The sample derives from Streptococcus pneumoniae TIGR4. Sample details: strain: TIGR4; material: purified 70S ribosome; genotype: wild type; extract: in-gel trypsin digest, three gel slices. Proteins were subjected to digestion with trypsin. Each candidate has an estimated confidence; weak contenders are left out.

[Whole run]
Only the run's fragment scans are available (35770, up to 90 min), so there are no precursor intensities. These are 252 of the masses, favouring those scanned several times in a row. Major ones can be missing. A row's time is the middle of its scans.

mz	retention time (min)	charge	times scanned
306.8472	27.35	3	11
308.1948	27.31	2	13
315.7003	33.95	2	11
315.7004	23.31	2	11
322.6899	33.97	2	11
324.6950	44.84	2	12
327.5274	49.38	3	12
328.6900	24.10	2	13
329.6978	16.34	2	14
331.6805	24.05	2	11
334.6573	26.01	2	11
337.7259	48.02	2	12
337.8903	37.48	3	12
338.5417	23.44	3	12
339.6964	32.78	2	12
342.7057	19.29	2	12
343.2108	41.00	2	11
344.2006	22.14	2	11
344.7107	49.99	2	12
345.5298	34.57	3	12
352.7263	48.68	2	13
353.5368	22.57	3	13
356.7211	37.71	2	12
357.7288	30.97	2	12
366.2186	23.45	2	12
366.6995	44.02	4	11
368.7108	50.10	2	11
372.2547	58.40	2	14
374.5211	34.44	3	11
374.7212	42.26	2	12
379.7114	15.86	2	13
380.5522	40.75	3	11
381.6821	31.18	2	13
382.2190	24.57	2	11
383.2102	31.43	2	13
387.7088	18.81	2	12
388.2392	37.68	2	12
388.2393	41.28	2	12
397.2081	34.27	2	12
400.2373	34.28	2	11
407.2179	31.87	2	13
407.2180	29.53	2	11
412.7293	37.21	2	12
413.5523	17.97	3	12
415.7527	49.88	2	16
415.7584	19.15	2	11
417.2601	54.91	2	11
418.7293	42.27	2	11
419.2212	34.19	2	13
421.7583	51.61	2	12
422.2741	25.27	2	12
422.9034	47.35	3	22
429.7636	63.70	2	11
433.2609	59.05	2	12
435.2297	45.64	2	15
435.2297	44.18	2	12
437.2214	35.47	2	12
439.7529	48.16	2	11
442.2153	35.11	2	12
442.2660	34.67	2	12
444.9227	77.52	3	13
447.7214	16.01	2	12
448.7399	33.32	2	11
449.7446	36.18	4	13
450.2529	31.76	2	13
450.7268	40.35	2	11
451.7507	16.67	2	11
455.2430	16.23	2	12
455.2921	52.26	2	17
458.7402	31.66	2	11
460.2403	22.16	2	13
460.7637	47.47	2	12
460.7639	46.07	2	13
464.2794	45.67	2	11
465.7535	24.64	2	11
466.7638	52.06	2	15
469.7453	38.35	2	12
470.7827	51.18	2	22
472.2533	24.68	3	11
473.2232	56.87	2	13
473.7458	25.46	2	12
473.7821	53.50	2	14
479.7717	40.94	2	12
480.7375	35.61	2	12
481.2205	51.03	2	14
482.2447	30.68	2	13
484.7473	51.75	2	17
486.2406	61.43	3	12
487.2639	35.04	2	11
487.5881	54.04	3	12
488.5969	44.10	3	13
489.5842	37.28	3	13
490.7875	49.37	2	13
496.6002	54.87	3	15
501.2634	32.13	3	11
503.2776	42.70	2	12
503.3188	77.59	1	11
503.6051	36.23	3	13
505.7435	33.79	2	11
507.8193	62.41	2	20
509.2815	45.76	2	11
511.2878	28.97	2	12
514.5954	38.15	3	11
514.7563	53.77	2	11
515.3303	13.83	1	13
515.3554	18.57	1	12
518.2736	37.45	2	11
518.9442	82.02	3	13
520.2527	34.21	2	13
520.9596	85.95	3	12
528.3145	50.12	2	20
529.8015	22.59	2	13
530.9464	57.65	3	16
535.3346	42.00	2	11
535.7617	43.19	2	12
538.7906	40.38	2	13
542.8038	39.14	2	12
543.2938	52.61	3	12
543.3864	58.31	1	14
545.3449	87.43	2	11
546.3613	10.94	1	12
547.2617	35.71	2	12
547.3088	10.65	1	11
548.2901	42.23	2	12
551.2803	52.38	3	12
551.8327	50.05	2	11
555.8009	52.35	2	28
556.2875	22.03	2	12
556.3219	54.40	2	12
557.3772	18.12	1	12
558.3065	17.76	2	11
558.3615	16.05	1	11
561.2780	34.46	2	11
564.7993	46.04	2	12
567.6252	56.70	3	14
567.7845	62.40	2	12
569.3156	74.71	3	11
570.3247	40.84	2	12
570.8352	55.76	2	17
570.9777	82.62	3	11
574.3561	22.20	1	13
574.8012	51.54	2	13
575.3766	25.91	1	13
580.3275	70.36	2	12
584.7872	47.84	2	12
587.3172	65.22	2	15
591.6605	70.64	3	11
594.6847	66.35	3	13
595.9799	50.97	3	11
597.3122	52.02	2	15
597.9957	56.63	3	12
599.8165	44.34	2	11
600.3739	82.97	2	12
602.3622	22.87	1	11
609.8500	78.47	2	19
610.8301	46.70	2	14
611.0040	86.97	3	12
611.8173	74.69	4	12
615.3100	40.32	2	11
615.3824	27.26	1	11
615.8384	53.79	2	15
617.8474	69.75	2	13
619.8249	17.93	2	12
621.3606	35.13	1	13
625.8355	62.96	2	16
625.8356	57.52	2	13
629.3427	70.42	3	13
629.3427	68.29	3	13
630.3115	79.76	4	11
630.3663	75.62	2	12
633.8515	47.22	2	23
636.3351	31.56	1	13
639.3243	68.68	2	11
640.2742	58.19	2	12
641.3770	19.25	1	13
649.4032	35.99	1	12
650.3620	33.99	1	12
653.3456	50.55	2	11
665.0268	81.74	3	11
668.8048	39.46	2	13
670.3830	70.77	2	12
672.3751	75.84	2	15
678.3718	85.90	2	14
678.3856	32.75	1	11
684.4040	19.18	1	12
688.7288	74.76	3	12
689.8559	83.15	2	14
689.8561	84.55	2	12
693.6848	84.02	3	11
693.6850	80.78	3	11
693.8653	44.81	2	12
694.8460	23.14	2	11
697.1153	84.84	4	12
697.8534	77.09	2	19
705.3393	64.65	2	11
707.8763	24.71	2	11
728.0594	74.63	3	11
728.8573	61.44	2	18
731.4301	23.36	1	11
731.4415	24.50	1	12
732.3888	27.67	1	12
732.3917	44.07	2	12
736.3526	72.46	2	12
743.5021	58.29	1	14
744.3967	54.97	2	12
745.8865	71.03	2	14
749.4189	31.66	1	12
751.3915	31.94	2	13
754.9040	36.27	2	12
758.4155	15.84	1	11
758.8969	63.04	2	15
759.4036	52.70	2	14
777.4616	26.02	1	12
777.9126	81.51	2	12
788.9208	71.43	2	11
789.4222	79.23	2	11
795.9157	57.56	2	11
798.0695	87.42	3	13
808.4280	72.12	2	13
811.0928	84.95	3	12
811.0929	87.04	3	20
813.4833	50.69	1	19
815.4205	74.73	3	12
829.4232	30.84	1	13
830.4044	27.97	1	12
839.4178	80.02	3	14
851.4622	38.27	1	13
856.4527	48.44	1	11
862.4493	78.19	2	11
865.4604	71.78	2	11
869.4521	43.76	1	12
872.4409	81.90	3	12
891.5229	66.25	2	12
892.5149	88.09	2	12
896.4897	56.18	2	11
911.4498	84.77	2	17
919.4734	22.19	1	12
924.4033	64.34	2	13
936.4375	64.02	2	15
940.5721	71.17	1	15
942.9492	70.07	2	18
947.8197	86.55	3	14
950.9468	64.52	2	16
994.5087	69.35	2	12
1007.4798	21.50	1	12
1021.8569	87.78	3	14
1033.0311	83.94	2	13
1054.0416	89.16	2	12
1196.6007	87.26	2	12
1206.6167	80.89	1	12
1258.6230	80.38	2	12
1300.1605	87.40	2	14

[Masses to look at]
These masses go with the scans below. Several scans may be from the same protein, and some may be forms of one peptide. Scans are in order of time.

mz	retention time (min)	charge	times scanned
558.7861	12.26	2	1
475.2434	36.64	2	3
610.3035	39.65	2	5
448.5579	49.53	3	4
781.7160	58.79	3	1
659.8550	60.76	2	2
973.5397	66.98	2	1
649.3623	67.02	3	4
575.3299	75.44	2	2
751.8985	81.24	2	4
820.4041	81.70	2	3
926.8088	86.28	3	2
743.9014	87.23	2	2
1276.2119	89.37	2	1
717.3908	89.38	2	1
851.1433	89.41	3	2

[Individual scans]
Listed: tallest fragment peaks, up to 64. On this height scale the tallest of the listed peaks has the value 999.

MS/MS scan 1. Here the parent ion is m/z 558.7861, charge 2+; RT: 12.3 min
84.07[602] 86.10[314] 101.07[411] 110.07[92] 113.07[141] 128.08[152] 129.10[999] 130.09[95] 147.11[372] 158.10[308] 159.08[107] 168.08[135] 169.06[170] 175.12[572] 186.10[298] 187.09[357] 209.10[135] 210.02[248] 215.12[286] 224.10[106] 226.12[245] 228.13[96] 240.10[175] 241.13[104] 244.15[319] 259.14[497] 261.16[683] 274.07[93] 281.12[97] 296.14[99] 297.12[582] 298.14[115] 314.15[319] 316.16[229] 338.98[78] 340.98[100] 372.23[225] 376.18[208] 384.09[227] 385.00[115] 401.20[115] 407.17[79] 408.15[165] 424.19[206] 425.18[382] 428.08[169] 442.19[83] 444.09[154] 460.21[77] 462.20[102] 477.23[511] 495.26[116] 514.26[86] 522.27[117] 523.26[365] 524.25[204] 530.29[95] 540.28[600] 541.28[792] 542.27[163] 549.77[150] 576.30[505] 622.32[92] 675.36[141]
Leading candidate: QGQQVVTDNK (very high, 99%)
From: Phosphate-binding protein PstS 2 (pstS2, P0C2M5)
Ions assigned: 101.07 a1+, 130.09 y1-NH3+, 147.11 y1+, 168.08 b2-H2O+, 169.06 b2-NH3+, 228.13 int QV, 261.16 y2+, 296.14 b3-H2O+, 297.12 b3-NH3+, 314.15 b3+, 376.18 y3+, 424.19 b4-H2O+, 425.18 b4-NH3+, 460.21 y4-NH3+, 477.23 y4+, 523.26 b5-H2O+, 524.25 b5-NH3+, 541.28 b5+, 549.77 precursor-H2O++, 576.30 y5+, 622.32 b6-H2O+, 675.36 y6+

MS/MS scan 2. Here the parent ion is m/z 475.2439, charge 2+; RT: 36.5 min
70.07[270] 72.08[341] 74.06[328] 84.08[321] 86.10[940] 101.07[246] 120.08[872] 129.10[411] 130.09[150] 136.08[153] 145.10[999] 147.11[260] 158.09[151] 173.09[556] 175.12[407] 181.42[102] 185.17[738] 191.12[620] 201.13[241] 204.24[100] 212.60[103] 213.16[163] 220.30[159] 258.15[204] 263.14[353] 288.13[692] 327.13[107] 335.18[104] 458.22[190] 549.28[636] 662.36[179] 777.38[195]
Leading candidate: TADIGMVSR (very high, 99%)
From: Phosphate-binding protein PstS 2 (pstS2, P0C2M5)
Ions assigned: 72.08 imm V, 74.06 a1+, 86.10 imm L/I, 145.10 a2+, 158.09 y1-NH3+, 173.09 b2+, 175.12 y1+, 458.22 b5+, 549.28 y5+, 662.36 y6+, 777.38 y7+

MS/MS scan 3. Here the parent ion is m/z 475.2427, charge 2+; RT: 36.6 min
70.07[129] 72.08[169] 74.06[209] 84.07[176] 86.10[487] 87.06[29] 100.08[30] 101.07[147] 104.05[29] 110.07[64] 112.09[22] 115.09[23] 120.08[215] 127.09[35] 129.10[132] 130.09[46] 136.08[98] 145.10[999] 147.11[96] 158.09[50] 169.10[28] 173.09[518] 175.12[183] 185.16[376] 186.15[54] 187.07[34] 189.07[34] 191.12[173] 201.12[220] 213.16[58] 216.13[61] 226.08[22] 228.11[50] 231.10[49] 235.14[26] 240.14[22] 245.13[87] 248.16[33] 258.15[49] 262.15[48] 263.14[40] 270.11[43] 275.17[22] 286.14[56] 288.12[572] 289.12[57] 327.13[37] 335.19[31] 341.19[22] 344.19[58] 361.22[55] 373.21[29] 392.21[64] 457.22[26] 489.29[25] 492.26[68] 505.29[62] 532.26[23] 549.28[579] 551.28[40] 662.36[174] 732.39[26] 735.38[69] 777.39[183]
The same precursor as scan 2 and at about the same time. Shared peaks include that scan's b2+, y1+, y5+, y6+ and y7+.
Leading candidate: TADIGMVSR (very high, 99%)
From: Phosphate-binding protein PstS 2 (pstS2, P0C2M5)
Ions assigned: 72.08 imm V, 74.06 a1+, 86.10 imm L/I, 104.05 imm M, 112.09 imm R-NH3, 145.10 a2+, 158.09 y1-NH3+, 173.09 b2+, 175.12 y1+, 187.07 int AD, 189.07 int GM, 245.13 y2-NH3+, 262.15 y2+, 270.11 b3-H2O+, 286.14 int DIG, 288.12 b3+, 344.19 y3-NH3+, 361.22 y3+, 492.26 y4+, 532.26 y5-NH3+, 549.28 y5+, 662.36 y6+, 777.39 y7+

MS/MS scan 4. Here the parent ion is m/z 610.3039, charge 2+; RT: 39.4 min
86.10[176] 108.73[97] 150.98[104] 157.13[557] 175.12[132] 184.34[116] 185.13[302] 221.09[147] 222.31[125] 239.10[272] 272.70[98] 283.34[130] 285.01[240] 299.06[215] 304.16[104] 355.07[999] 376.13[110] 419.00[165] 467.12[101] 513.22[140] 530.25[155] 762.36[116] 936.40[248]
Leading candidate: AIVSSMTPEER (very high, 99%)
From: Signal recognition particle protein (ffh, A0A0H2UQC2)
Ions assigned: 86.10 imm L/I, 157.13 a2+, 175.12 y1+, 185.13 b2+, 304.16 y2+, 513.22 y4-NH3+, 762.36 y6+, 936.40 y8+

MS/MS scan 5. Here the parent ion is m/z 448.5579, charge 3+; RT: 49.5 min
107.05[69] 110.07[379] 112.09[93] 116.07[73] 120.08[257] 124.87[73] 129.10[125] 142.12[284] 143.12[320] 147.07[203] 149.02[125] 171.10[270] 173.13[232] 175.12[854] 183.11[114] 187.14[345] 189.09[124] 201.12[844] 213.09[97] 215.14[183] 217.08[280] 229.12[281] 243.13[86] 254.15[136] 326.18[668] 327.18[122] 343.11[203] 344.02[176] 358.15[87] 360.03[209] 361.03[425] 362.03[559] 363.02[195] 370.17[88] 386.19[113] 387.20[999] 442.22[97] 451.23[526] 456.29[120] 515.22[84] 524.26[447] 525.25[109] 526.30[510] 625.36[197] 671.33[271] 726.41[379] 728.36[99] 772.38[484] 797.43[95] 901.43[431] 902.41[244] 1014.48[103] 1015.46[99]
Leading candidate: ITDIETFHPDR (very high, 99%)
From: Signal recognition particle protein (ffh, A0A0H2UQC2)
Ions assigned: 110.07 imm H, 112.09 imm R-NH3, 120.08 imm F, 175.12 y1+, 187.14 a2+, 215.14 b2+, 370.17 y3-NH3+, 386.19 int TFH, 387.20 y3+, 515.22 int ETFH, 524.26 y4+, 671.33 y5+, 772.38 y6+, 1014.48 y8+

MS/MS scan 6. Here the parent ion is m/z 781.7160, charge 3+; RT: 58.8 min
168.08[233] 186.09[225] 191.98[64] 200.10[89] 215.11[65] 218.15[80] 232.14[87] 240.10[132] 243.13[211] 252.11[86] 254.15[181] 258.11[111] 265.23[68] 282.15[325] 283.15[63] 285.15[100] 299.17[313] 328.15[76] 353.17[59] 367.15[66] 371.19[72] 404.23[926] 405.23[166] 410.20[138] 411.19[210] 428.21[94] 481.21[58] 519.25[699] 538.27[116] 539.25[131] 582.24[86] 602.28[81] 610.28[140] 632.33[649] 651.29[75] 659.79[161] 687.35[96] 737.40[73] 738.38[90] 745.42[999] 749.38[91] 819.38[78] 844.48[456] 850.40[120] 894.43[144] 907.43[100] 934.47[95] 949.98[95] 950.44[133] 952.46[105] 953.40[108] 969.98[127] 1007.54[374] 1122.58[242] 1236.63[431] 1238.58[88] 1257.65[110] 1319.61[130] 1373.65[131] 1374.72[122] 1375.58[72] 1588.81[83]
Leading candidate: QGLEQAQTNHNDYVLIDTAGR (very high, 99%)
From: Signal recognition particle protein (ffh, A0A0H2UQC2)
Ions assigned: 168.08 b2-H2O+, 186.09 b2+, 200.10 int QA, 215.11 y2-NH3+, 232.14 y2+, 240.10 int EQ-H2O, 243.13 int LE, 258.11 int EQ, 282.15 b3-NH3+, 299.17 b3+, 371.19 int LEQ, 404.23 y4+, 410.20 b4-H2O+, 411.19 b4-NH3+, 428.21 b4+, 481.21 int QTNH, 519.25 y5+, 538.27 b5-H2O+, 539.25 b5-NH3+, 602.28 b11-H2O++, 610.28 b6-NH3+, 632.33 y6+, 659.79 b12-H2O++, 687.35 y12++, 745.42 y7+, 844.48 y8+, 850.40 y15-NH3++, 894.43 y16++, 952.46 b9-H2O+, 1007.54 y9+, 1122.58 y10+, 1236.63 y11+

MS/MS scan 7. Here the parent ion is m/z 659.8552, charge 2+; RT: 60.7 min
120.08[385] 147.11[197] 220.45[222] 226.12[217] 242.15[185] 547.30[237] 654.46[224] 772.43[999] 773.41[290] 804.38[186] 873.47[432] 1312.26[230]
Leading candidate: AGLGFTPQSALEK (high, 90%)
From: GTP-binding protein (SP_1749, A0A0H2UR97)
Ions assigned: 120.08 imm F, 147.11 y1+, 226.12 int PQ, 242.15 b3+, 547.30 y5+, 772.43 y7+, 873.47 y8+

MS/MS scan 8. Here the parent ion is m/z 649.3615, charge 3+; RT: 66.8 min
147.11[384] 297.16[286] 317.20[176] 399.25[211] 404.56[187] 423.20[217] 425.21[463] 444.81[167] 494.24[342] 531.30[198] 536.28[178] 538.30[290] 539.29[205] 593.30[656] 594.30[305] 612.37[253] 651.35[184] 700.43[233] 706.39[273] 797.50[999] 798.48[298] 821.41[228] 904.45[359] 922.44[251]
Leading candidate: AVGHEVIDTLNPAQQIIK (high, 90%)
From: Signal recognition particle protein (ffh, A0A0H2UQC2)
Ions assigned: 147.11 y1+, 297.16 b6++, 399.25 y7++, 423.20 int VGHE, 425.21 int PAQQ, 494.24 b5+, 538.30 int PAQQI, 593.30 b6+, 612.37 y5-NH3+, 700.43 y6+, 706.39 b7+, 797.50 y7+, 821.41 b8+, 904.45 b9-H2O+

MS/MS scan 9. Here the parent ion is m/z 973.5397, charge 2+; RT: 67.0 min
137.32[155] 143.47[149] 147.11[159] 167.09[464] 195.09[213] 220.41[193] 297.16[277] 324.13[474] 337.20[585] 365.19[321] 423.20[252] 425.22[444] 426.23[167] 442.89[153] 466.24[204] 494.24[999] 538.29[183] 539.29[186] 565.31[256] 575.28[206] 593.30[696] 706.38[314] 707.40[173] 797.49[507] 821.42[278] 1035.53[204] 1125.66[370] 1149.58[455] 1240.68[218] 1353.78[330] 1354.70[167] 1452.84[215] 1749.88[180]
The same neutral mass as scan 8, in a different charge state and at about the same time. Recurring here: scan 8's b5+, b6+, b7+, b8+, y1+ and y7+.
Leading candidate: AVGHEVIDTLNPAQQIIK (high, 90%)
From: Signal recognition particle protein (ffh, A0A0H2UQC2)
Ions assigned: 147.11 y1+, 167.09 int GH-CO, 195.09 int GH, 297.16 int PAQ, 324.13 int GHE, 337.20 a4+, 365.19 b4+, 426.23 int TLNP, 466.24 a5+, 494.24 b5+, 565.31 a6+, 593.30 b6+, 706.38 b7+, 797.49 y7+, 821.42 b8+, 1035.53 b10+, 1125.66 y10+, 1149.58 b11+, 1240.68 y11+, 1353.78 y12+, 1452.84 y13+

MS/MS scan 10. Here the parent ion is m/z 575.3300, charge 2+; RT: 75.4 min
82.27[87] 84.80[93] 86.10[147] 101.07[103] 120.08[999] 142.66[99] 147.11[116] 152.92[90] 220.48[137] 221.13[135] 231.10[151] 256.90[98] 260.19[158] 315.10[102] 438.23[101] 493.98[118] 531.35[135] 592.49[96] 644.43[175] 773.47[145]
Leading candidate: GAFTEITGILK (very high, 99%)
From: Phosphate-binding protein PstS 2 (pstS2, P0C2M5)
Ions assigned: 86.10 imm L/I, 101.07 a2+, 120.08 imm F, 147.11 y1+, 260.19 y2+, 531.35 y5+, 644.43 y6+, 773.47 y7+

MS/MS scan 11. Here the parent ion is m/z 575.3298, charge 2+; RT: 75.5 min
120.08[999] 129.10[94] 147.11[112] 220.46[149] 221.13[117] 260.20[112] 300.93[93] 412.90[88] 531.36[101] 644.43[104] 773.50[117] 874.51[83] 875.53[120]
Same precursor as scan 10 and at about the same time. Recurring here: scan 10's y1+, y2+, y5+ and y6+.
Leading candidate: GAFTEITGILK (very high, 99%)
From: Phosphate-binding protein PstS 2 (pstS2, P0C2M5)
Ions assigned: 120.08 imm F, 129.10 y1-H2O+, 147.11 y1+, 260.20 y2+, 531.36 y5+, 644.43 y6+, 874.51 y8+

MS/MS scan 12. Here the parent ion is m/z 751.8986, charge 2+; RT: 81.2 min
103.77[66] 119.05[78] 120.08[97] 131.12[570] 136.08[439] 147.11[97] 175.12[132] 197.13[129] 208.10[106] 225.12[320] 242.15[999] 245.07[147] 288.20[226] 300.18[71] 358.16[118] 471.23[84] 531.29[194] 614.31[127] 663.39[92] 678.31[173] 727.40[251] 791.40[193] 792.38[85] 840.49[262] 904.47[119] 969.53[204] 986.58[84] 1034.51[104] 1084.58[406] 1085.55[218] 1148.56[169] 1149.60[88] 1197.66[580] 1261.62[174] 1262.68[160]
Leading candidate: LQIDELLM[Oxidation]NELR (very high, 99%)
From: Signal recognition particle protein (ffh, A0A0H2UQC2)
Ions assigned: 175.12 y1+, 225.12 b2-NH3+, 242.15 b2+, 288.20 y2+, 358.16 int IDE, 531.29 y4+, 678.31 y5+, 791.40 y6+, 840.49 y7-CH4SO+, 969.53 y8-CH4SO+, 1148.56 y9+, 1261.62 y10+

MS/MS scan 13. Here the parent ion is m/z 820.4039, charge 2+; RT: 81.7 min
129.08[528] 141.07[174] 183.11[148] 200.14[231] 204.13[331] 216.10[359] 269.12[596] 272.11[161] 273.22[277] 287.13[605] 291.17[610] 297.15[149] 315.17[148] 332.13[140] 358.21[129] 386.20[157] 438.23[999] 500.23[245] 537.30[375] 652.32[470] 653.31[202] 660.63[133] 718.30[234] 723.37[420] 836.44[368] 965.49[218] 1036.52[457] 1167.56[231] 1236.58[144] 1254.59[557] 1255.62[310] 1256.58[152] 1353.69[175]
Leading candidate: ASQVSMAELADVFSGK (very high, 99%)
From: Phosphate-binding protein PstS 2 (pstS2, P0C2M5)
Ions assigned: 141.07 b2-H2O+, 204.13 y2+, 216.10 int SQ, 269.12 b3-H2O+, 287.13 b3+, 291.17 y3+, 332.13 int MAE, 386.20 b4+, 438.23 y4+, 537.30 y5+, 652.32 y6+, 723.37 y7+, 836.44 y8+, 965.49 y9+, 1036.52 y10+, 1167.56 y11+, 1236.58 y12-H2O+, 1254.59 y12+, 1353.69 y13+

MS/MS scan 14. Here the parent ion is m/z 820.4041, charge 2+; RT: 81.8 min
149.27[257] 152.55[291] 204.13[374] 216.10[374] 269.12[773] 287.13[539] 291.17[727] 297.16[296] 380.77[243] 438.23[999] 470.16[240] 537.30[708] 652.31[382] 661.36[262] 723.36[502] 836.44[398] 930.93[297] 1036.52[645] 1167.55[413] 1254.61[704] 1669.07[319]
Same precursor as scan 13 and at about the same time. Recurring here: that scan's y2+, y3+, y4+, y5+, y7+, y8+, y10+ and y12+.
Leading candidate: ASQVSMAELADVFSGK (very high, 99%)
From: Phosphate-binding protein PstS 2 (pstS2, P0C2M5)
Ions assigned: 204.13 y2+, 216.10 int SQ, 269.12 b3-H2O+, 287.13 b3+, 291.17 y3+, 438.23 y4+, 537.30 y5+, 723.36 y7+, 836.44 y8+, 1036.52 y10+, 1254.61 y12+

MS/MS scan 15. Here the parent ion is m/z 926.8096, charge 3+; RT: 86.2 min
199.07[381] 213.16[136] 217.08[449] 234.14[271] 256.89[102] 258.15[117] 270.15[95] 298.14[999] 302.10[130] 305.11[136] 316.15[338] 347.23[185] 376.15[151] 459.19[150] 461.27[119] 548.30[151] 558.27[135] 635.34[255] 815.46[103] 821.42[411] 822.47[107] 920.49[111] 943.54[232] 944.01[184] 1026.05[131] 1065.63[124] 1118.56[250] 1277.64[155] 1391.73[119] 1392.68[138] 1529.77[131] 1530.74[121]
Leading candidate: DTVLDGEYPLQRPFNIVWSSNLSK (high, 90%)
From: Phosphate-binding protein PstS 2 (pstS2, P0C2M5)
Ions assigned: 199.07 b2-H2O+, 213.16 int VL, 217.08 b2+, 234.14 y2+, 298.14 b3-H2O+, 302.10 int DGE, 316.15 b3+, 347.23 y3+, 461.27 y4+, 548.30 y5+, 635.34 y6+, 821.42 y7+, 920.49 y8+, 1277.64 y11-NH3+, 1391.73 y12+

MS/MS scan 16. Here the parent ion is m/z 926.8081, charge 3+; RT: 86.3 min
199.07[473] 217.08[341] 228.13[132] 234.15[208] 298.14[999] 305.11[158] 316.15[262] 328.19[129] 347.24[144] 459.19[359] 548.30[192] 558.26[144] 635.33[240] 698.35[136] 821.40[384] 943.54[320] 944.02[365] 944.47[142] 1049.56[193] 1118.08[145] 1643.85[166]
The same precursor as scan 15 and at about the same time. Recurring here: that scan's b2+, b3+, y2+, y3+, y5+, y6+ and y7+.
Leading candidate: DTVLDGEYPLQRPFNIVWSSNLSK (high, 90%)
From: Phosphate-binding protein PstS 2 (pstS2, P0C2M5)
Ions assigned: 199.07 b2-H2O+, 217.08 b2+, 228.13 int NI, 234.15 y2+, 298.14 b3-H2O+, 316.15 b3+, 328.19 int VLD, 347.24 y3+, 548.30 y5+, 635.33 y6+, 821.40 y7+, 1118.08 y19++

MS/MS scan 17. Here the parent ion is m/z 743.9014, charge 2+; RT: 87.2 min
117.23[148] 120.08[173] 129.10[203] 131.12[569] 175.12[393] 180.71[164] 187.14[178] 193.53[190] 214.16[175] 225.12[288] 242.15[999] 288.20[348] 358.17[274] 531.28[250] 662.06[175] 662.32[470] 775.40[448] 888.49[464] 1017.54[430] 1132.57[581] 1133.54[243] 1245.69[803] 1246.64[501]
Against scan 12, the neutral mass is about 15.99 Da lighter. Shared peaks include scan 12's b2+, y1+, y2+ and y4+. Shifted by that mass: that scan's y5+ to 662.32, y6+ to 775.40, y9+ to 1132.57.
Leading candidate: LQIDELLMNELR (very high, 99%)
From: Signal recognition particle protein (ffh, A0A0H2UQC2)
Ions assigned: 175.12 y1+, 214.16 a2+, 225.12 b2-NH3+, 242.15 b2+, 288.20 y2+, 531.28 y4+, 662.32 y5+, 775.40 y6+, 888.49 y7+, 1017.54 y8+, 1132.57 y9+

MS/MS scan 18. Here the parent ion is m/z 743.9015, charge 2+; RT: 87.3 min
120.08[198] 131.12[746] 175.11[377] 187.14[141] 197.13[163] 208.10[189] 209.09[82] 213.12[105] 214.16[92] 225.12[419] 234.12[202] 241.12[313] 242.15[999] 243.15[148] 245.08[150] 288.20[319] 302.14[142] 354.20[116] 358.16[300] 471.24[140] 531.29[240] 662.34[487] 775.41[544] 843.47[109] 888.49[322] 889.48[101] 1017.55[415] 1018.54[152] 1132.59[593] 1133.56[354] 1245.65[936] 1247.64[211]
The same precursor as scan 17 and at about the same time. Shared peaks include scan 17's b2+, y2+, y4+, y5+, y6+, y7+, y8+ and y9+.
Leading candidate: LQIDELLMNELR (very high, 99%)
From: Signal recognition particle protein (ffh, A0A0H2UQC2)
Ions assigned: 214.16 a2+, 225.12 b2-NH3+, 242.15 b2+, 245.08 int DE, 288.20 y2+, 358.16 int IDE, 471.24 int IDEL, 531.29 y4+, 662.34 y5+, 775.41 y6+, 888.49 y7+, 1017.55 y8+, 1132.59 y9+, 1245.65 y10+

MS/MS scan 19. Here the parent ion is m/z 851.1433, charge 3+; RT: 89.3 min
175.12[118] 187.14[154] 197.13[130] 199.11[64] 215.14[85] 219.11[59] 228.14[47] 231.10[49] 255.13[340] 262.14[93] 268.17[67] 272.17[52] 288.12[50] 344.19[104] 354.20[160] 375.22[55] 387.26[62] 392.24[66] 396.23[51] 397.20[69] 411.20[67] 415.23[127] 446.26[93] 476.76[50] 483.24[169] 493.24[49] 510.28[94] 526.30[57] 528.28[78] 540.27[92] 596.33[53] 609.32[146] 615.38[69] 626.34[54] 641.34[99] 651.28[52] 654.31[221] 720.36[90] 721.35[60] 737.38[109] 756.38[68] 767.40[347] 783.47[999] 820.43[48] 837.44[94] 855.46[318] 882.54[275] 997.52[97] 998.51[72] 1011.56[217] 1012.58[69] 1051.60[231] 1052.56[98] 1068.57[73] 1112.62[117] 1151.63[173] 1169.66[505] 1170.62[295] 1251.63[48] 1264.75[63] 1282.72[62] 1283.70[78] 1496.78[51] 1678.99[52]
Leading candidate: TLGQQIDVPVFALGTEVPAVEIVR (very high, 99%)
From: Signal recognition particle protein (ffh, A0A0H2UQC2)
Ions assigned: 175.12 y1+, 187.14 a2+, 197.13 b2-H2O+, 215.14 b2+, 219.11 int FA, 231.10 int TE, 268.17 int VPA, 344.19 int PVF, 392.24 y7++, 415.23 int PVFA, 510.28 b5-H2O+, 528.28 b5+, 615.38 y5+, 756.38 b7+, 783.47 y7+, 837.44 b8-H2O+, 855.46 b8+, 882.54 y8+, 1011.56 y9+, 1012.58 y19++, 1051.60 b10+, 1112.62 y10+, 1151.63 y11-H2O+, 1169.66 y11+, 1282.72 y12+

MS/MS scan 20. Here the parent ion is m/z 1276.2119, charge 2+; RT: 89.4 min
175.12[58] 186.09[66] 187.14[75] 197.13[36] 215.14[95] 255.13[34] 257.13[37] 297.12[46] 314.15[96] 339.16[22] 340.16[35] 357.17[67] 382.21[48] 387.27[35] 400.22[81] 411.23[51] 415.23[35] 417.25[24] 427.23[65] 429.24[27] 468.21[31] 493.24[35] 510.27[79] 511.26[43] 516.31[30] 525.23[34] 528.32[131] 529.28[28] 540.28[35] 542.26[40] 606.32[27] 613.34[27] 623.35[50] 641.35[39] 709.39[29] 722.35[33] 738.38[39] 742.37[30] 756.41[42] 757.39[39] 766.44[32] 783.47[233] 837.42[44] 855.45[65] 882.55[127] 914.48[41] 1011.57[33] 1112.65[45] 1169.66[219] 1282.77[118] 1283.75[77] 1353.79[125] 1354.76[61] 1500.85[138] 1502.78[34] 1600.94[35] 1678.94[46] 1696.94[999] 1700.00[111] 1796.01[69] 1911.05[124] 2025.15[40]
The same neutral mass as scan 19, at another charge and at about the same time. Shared peaks include scan 19's b2+, b8+, y1+, y7+, y8+, y9+ and y11+.
Leading candidate: TLGQQIDVPVFALGTEVPAVEIVR (very high, 99%)
From: Signal recognition particle protein (ffh, A0A0H2UQC2)
Ions assigned: 175.12 y1+, 186.09 int GQ, 187.14 a2+, 197.13 b2-H2O+, 215.14 b2+, 257.13 int QQ, 314.15 int GQQ, 382.21 b4-H2O+, 387.27 y3+, 400.22 b4+, 411.23 int DVPV, 427.23 int LGQQ, 510.27 b5-H2O+, 511.26 b5-NH3+, 516.31 y4+, 623.35 b6-H2O+, 738.38 b7-H2O+, 766.44 y7-NH3+, 783.47 y7+, 855.45 b8+, 882.55 y8+, 1011.57 y9+, 1112.65 y10+, 1169.66 y11+, 1353.79 y13+, 1500.85 y14+, 1678.94 y16-H2O+, 1696.94 y16+, 1796.01 y17+, 1911.05 y18+

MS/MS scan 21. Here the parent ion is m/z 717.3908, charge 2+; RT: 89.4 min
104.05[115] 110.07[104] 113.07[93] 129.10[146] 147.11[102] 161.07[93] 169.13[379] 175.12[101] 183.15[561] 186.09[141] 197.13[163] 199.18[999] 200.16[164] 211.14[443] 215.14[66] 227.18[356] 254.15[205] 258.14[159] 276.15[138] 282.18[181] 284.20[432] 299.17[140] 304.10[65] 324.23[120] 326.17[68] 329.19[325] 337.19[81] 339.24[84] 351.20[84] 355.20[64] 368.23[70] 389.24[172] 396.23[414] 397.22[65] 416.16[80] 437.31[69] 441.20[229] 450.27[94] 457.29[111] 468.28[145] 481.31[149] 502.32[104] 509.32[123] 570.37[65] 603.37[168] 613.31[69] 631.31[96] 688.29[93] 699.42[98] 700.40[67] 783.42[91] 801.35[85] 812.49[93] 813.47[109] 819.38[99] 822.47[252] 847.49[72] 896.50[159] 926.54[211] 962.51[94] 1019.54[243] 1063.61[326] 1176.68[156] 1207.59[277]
Leading candidate: ILGMGDMLTLIEK (very high, 99%)
From: Signal recognition particle protein (ffh, A0A0H2UQC2)
Ions assigned: 104.05 imm M, 129.10 y1-H2O+, 147.11 y1+, 199.18 a2+, 227.18 b2+, 258.14 y2-H2O+, 276.15 y2+, 284.20 b3+, 389.24 y3+, 397.22 b4-H2O+, 502.32 y4+, 603.37 y5+, 699.42 y6-NH3+, 847.49 y7+, 962.51 y8+, 1019.54 y9+, 1207.59 y11+

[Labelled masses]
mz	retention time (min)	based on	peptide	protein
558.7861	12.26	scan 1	QGQQVVTDNK	pstS2
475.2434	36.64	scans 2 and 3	TADIGMVSR	pstS2
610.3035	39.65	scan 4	AIVSSMTPEER	ffh
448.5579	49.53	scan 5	ITDIETFHPDR	ffh
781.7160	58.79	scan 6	QGLEQAQTNHNDYVLIDTAGR	ffh
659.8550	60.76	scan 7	AGLGFTPQSALEK	GTP-binding protein (A0A0H2UR97)
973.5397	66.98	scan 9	AVGHEVIDTLNPAQQIIK	ffh
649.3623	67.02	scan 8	AVGHEVIDTLNPAQQIIK	ffh
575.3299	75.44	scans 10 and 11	GAFTEITGILK	pstS2
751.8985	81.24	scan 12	LQIDELLM[Oxidation]NELR	ffh
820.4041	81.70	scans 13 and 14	ASQVSMAELADVFSGK	pstS2
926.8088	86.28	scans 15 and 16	DTVLDGEYPLQRPFNIVWSSNLSK	pstS2
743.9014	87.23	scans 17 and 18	LQIDELLMNELR	ffh
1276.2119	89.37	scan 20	TLGQQIDVPVFALGTEVPAVEIVR	ffh
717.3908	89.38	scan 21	ILGMGDMLTLIEK	ffh
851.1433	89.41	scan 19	TLGQQIDVPVFALGTEVPAVEIVR	ffh

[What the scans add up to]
- Scans 1, 2, 3, 10, 11, 13, 14, 15 and 16: 5 peptides of Phosphate-binding protein PstS 2 (pstS2, P0C2M5). These scans cover residues 50-60, 119-142, 155-164, 230-238 and 268-283 of its 291 residues.
- Scans 4, 5, 6, 8, 9, 12, 17, 18, 19, 20 and 21: 7 peptides of Signal recognition particle protein (ffh, A0A0H2UQC2). These scans cover residues 60-77, 151-207, 280-290, 295-307 and 378-388 of its 523 residues.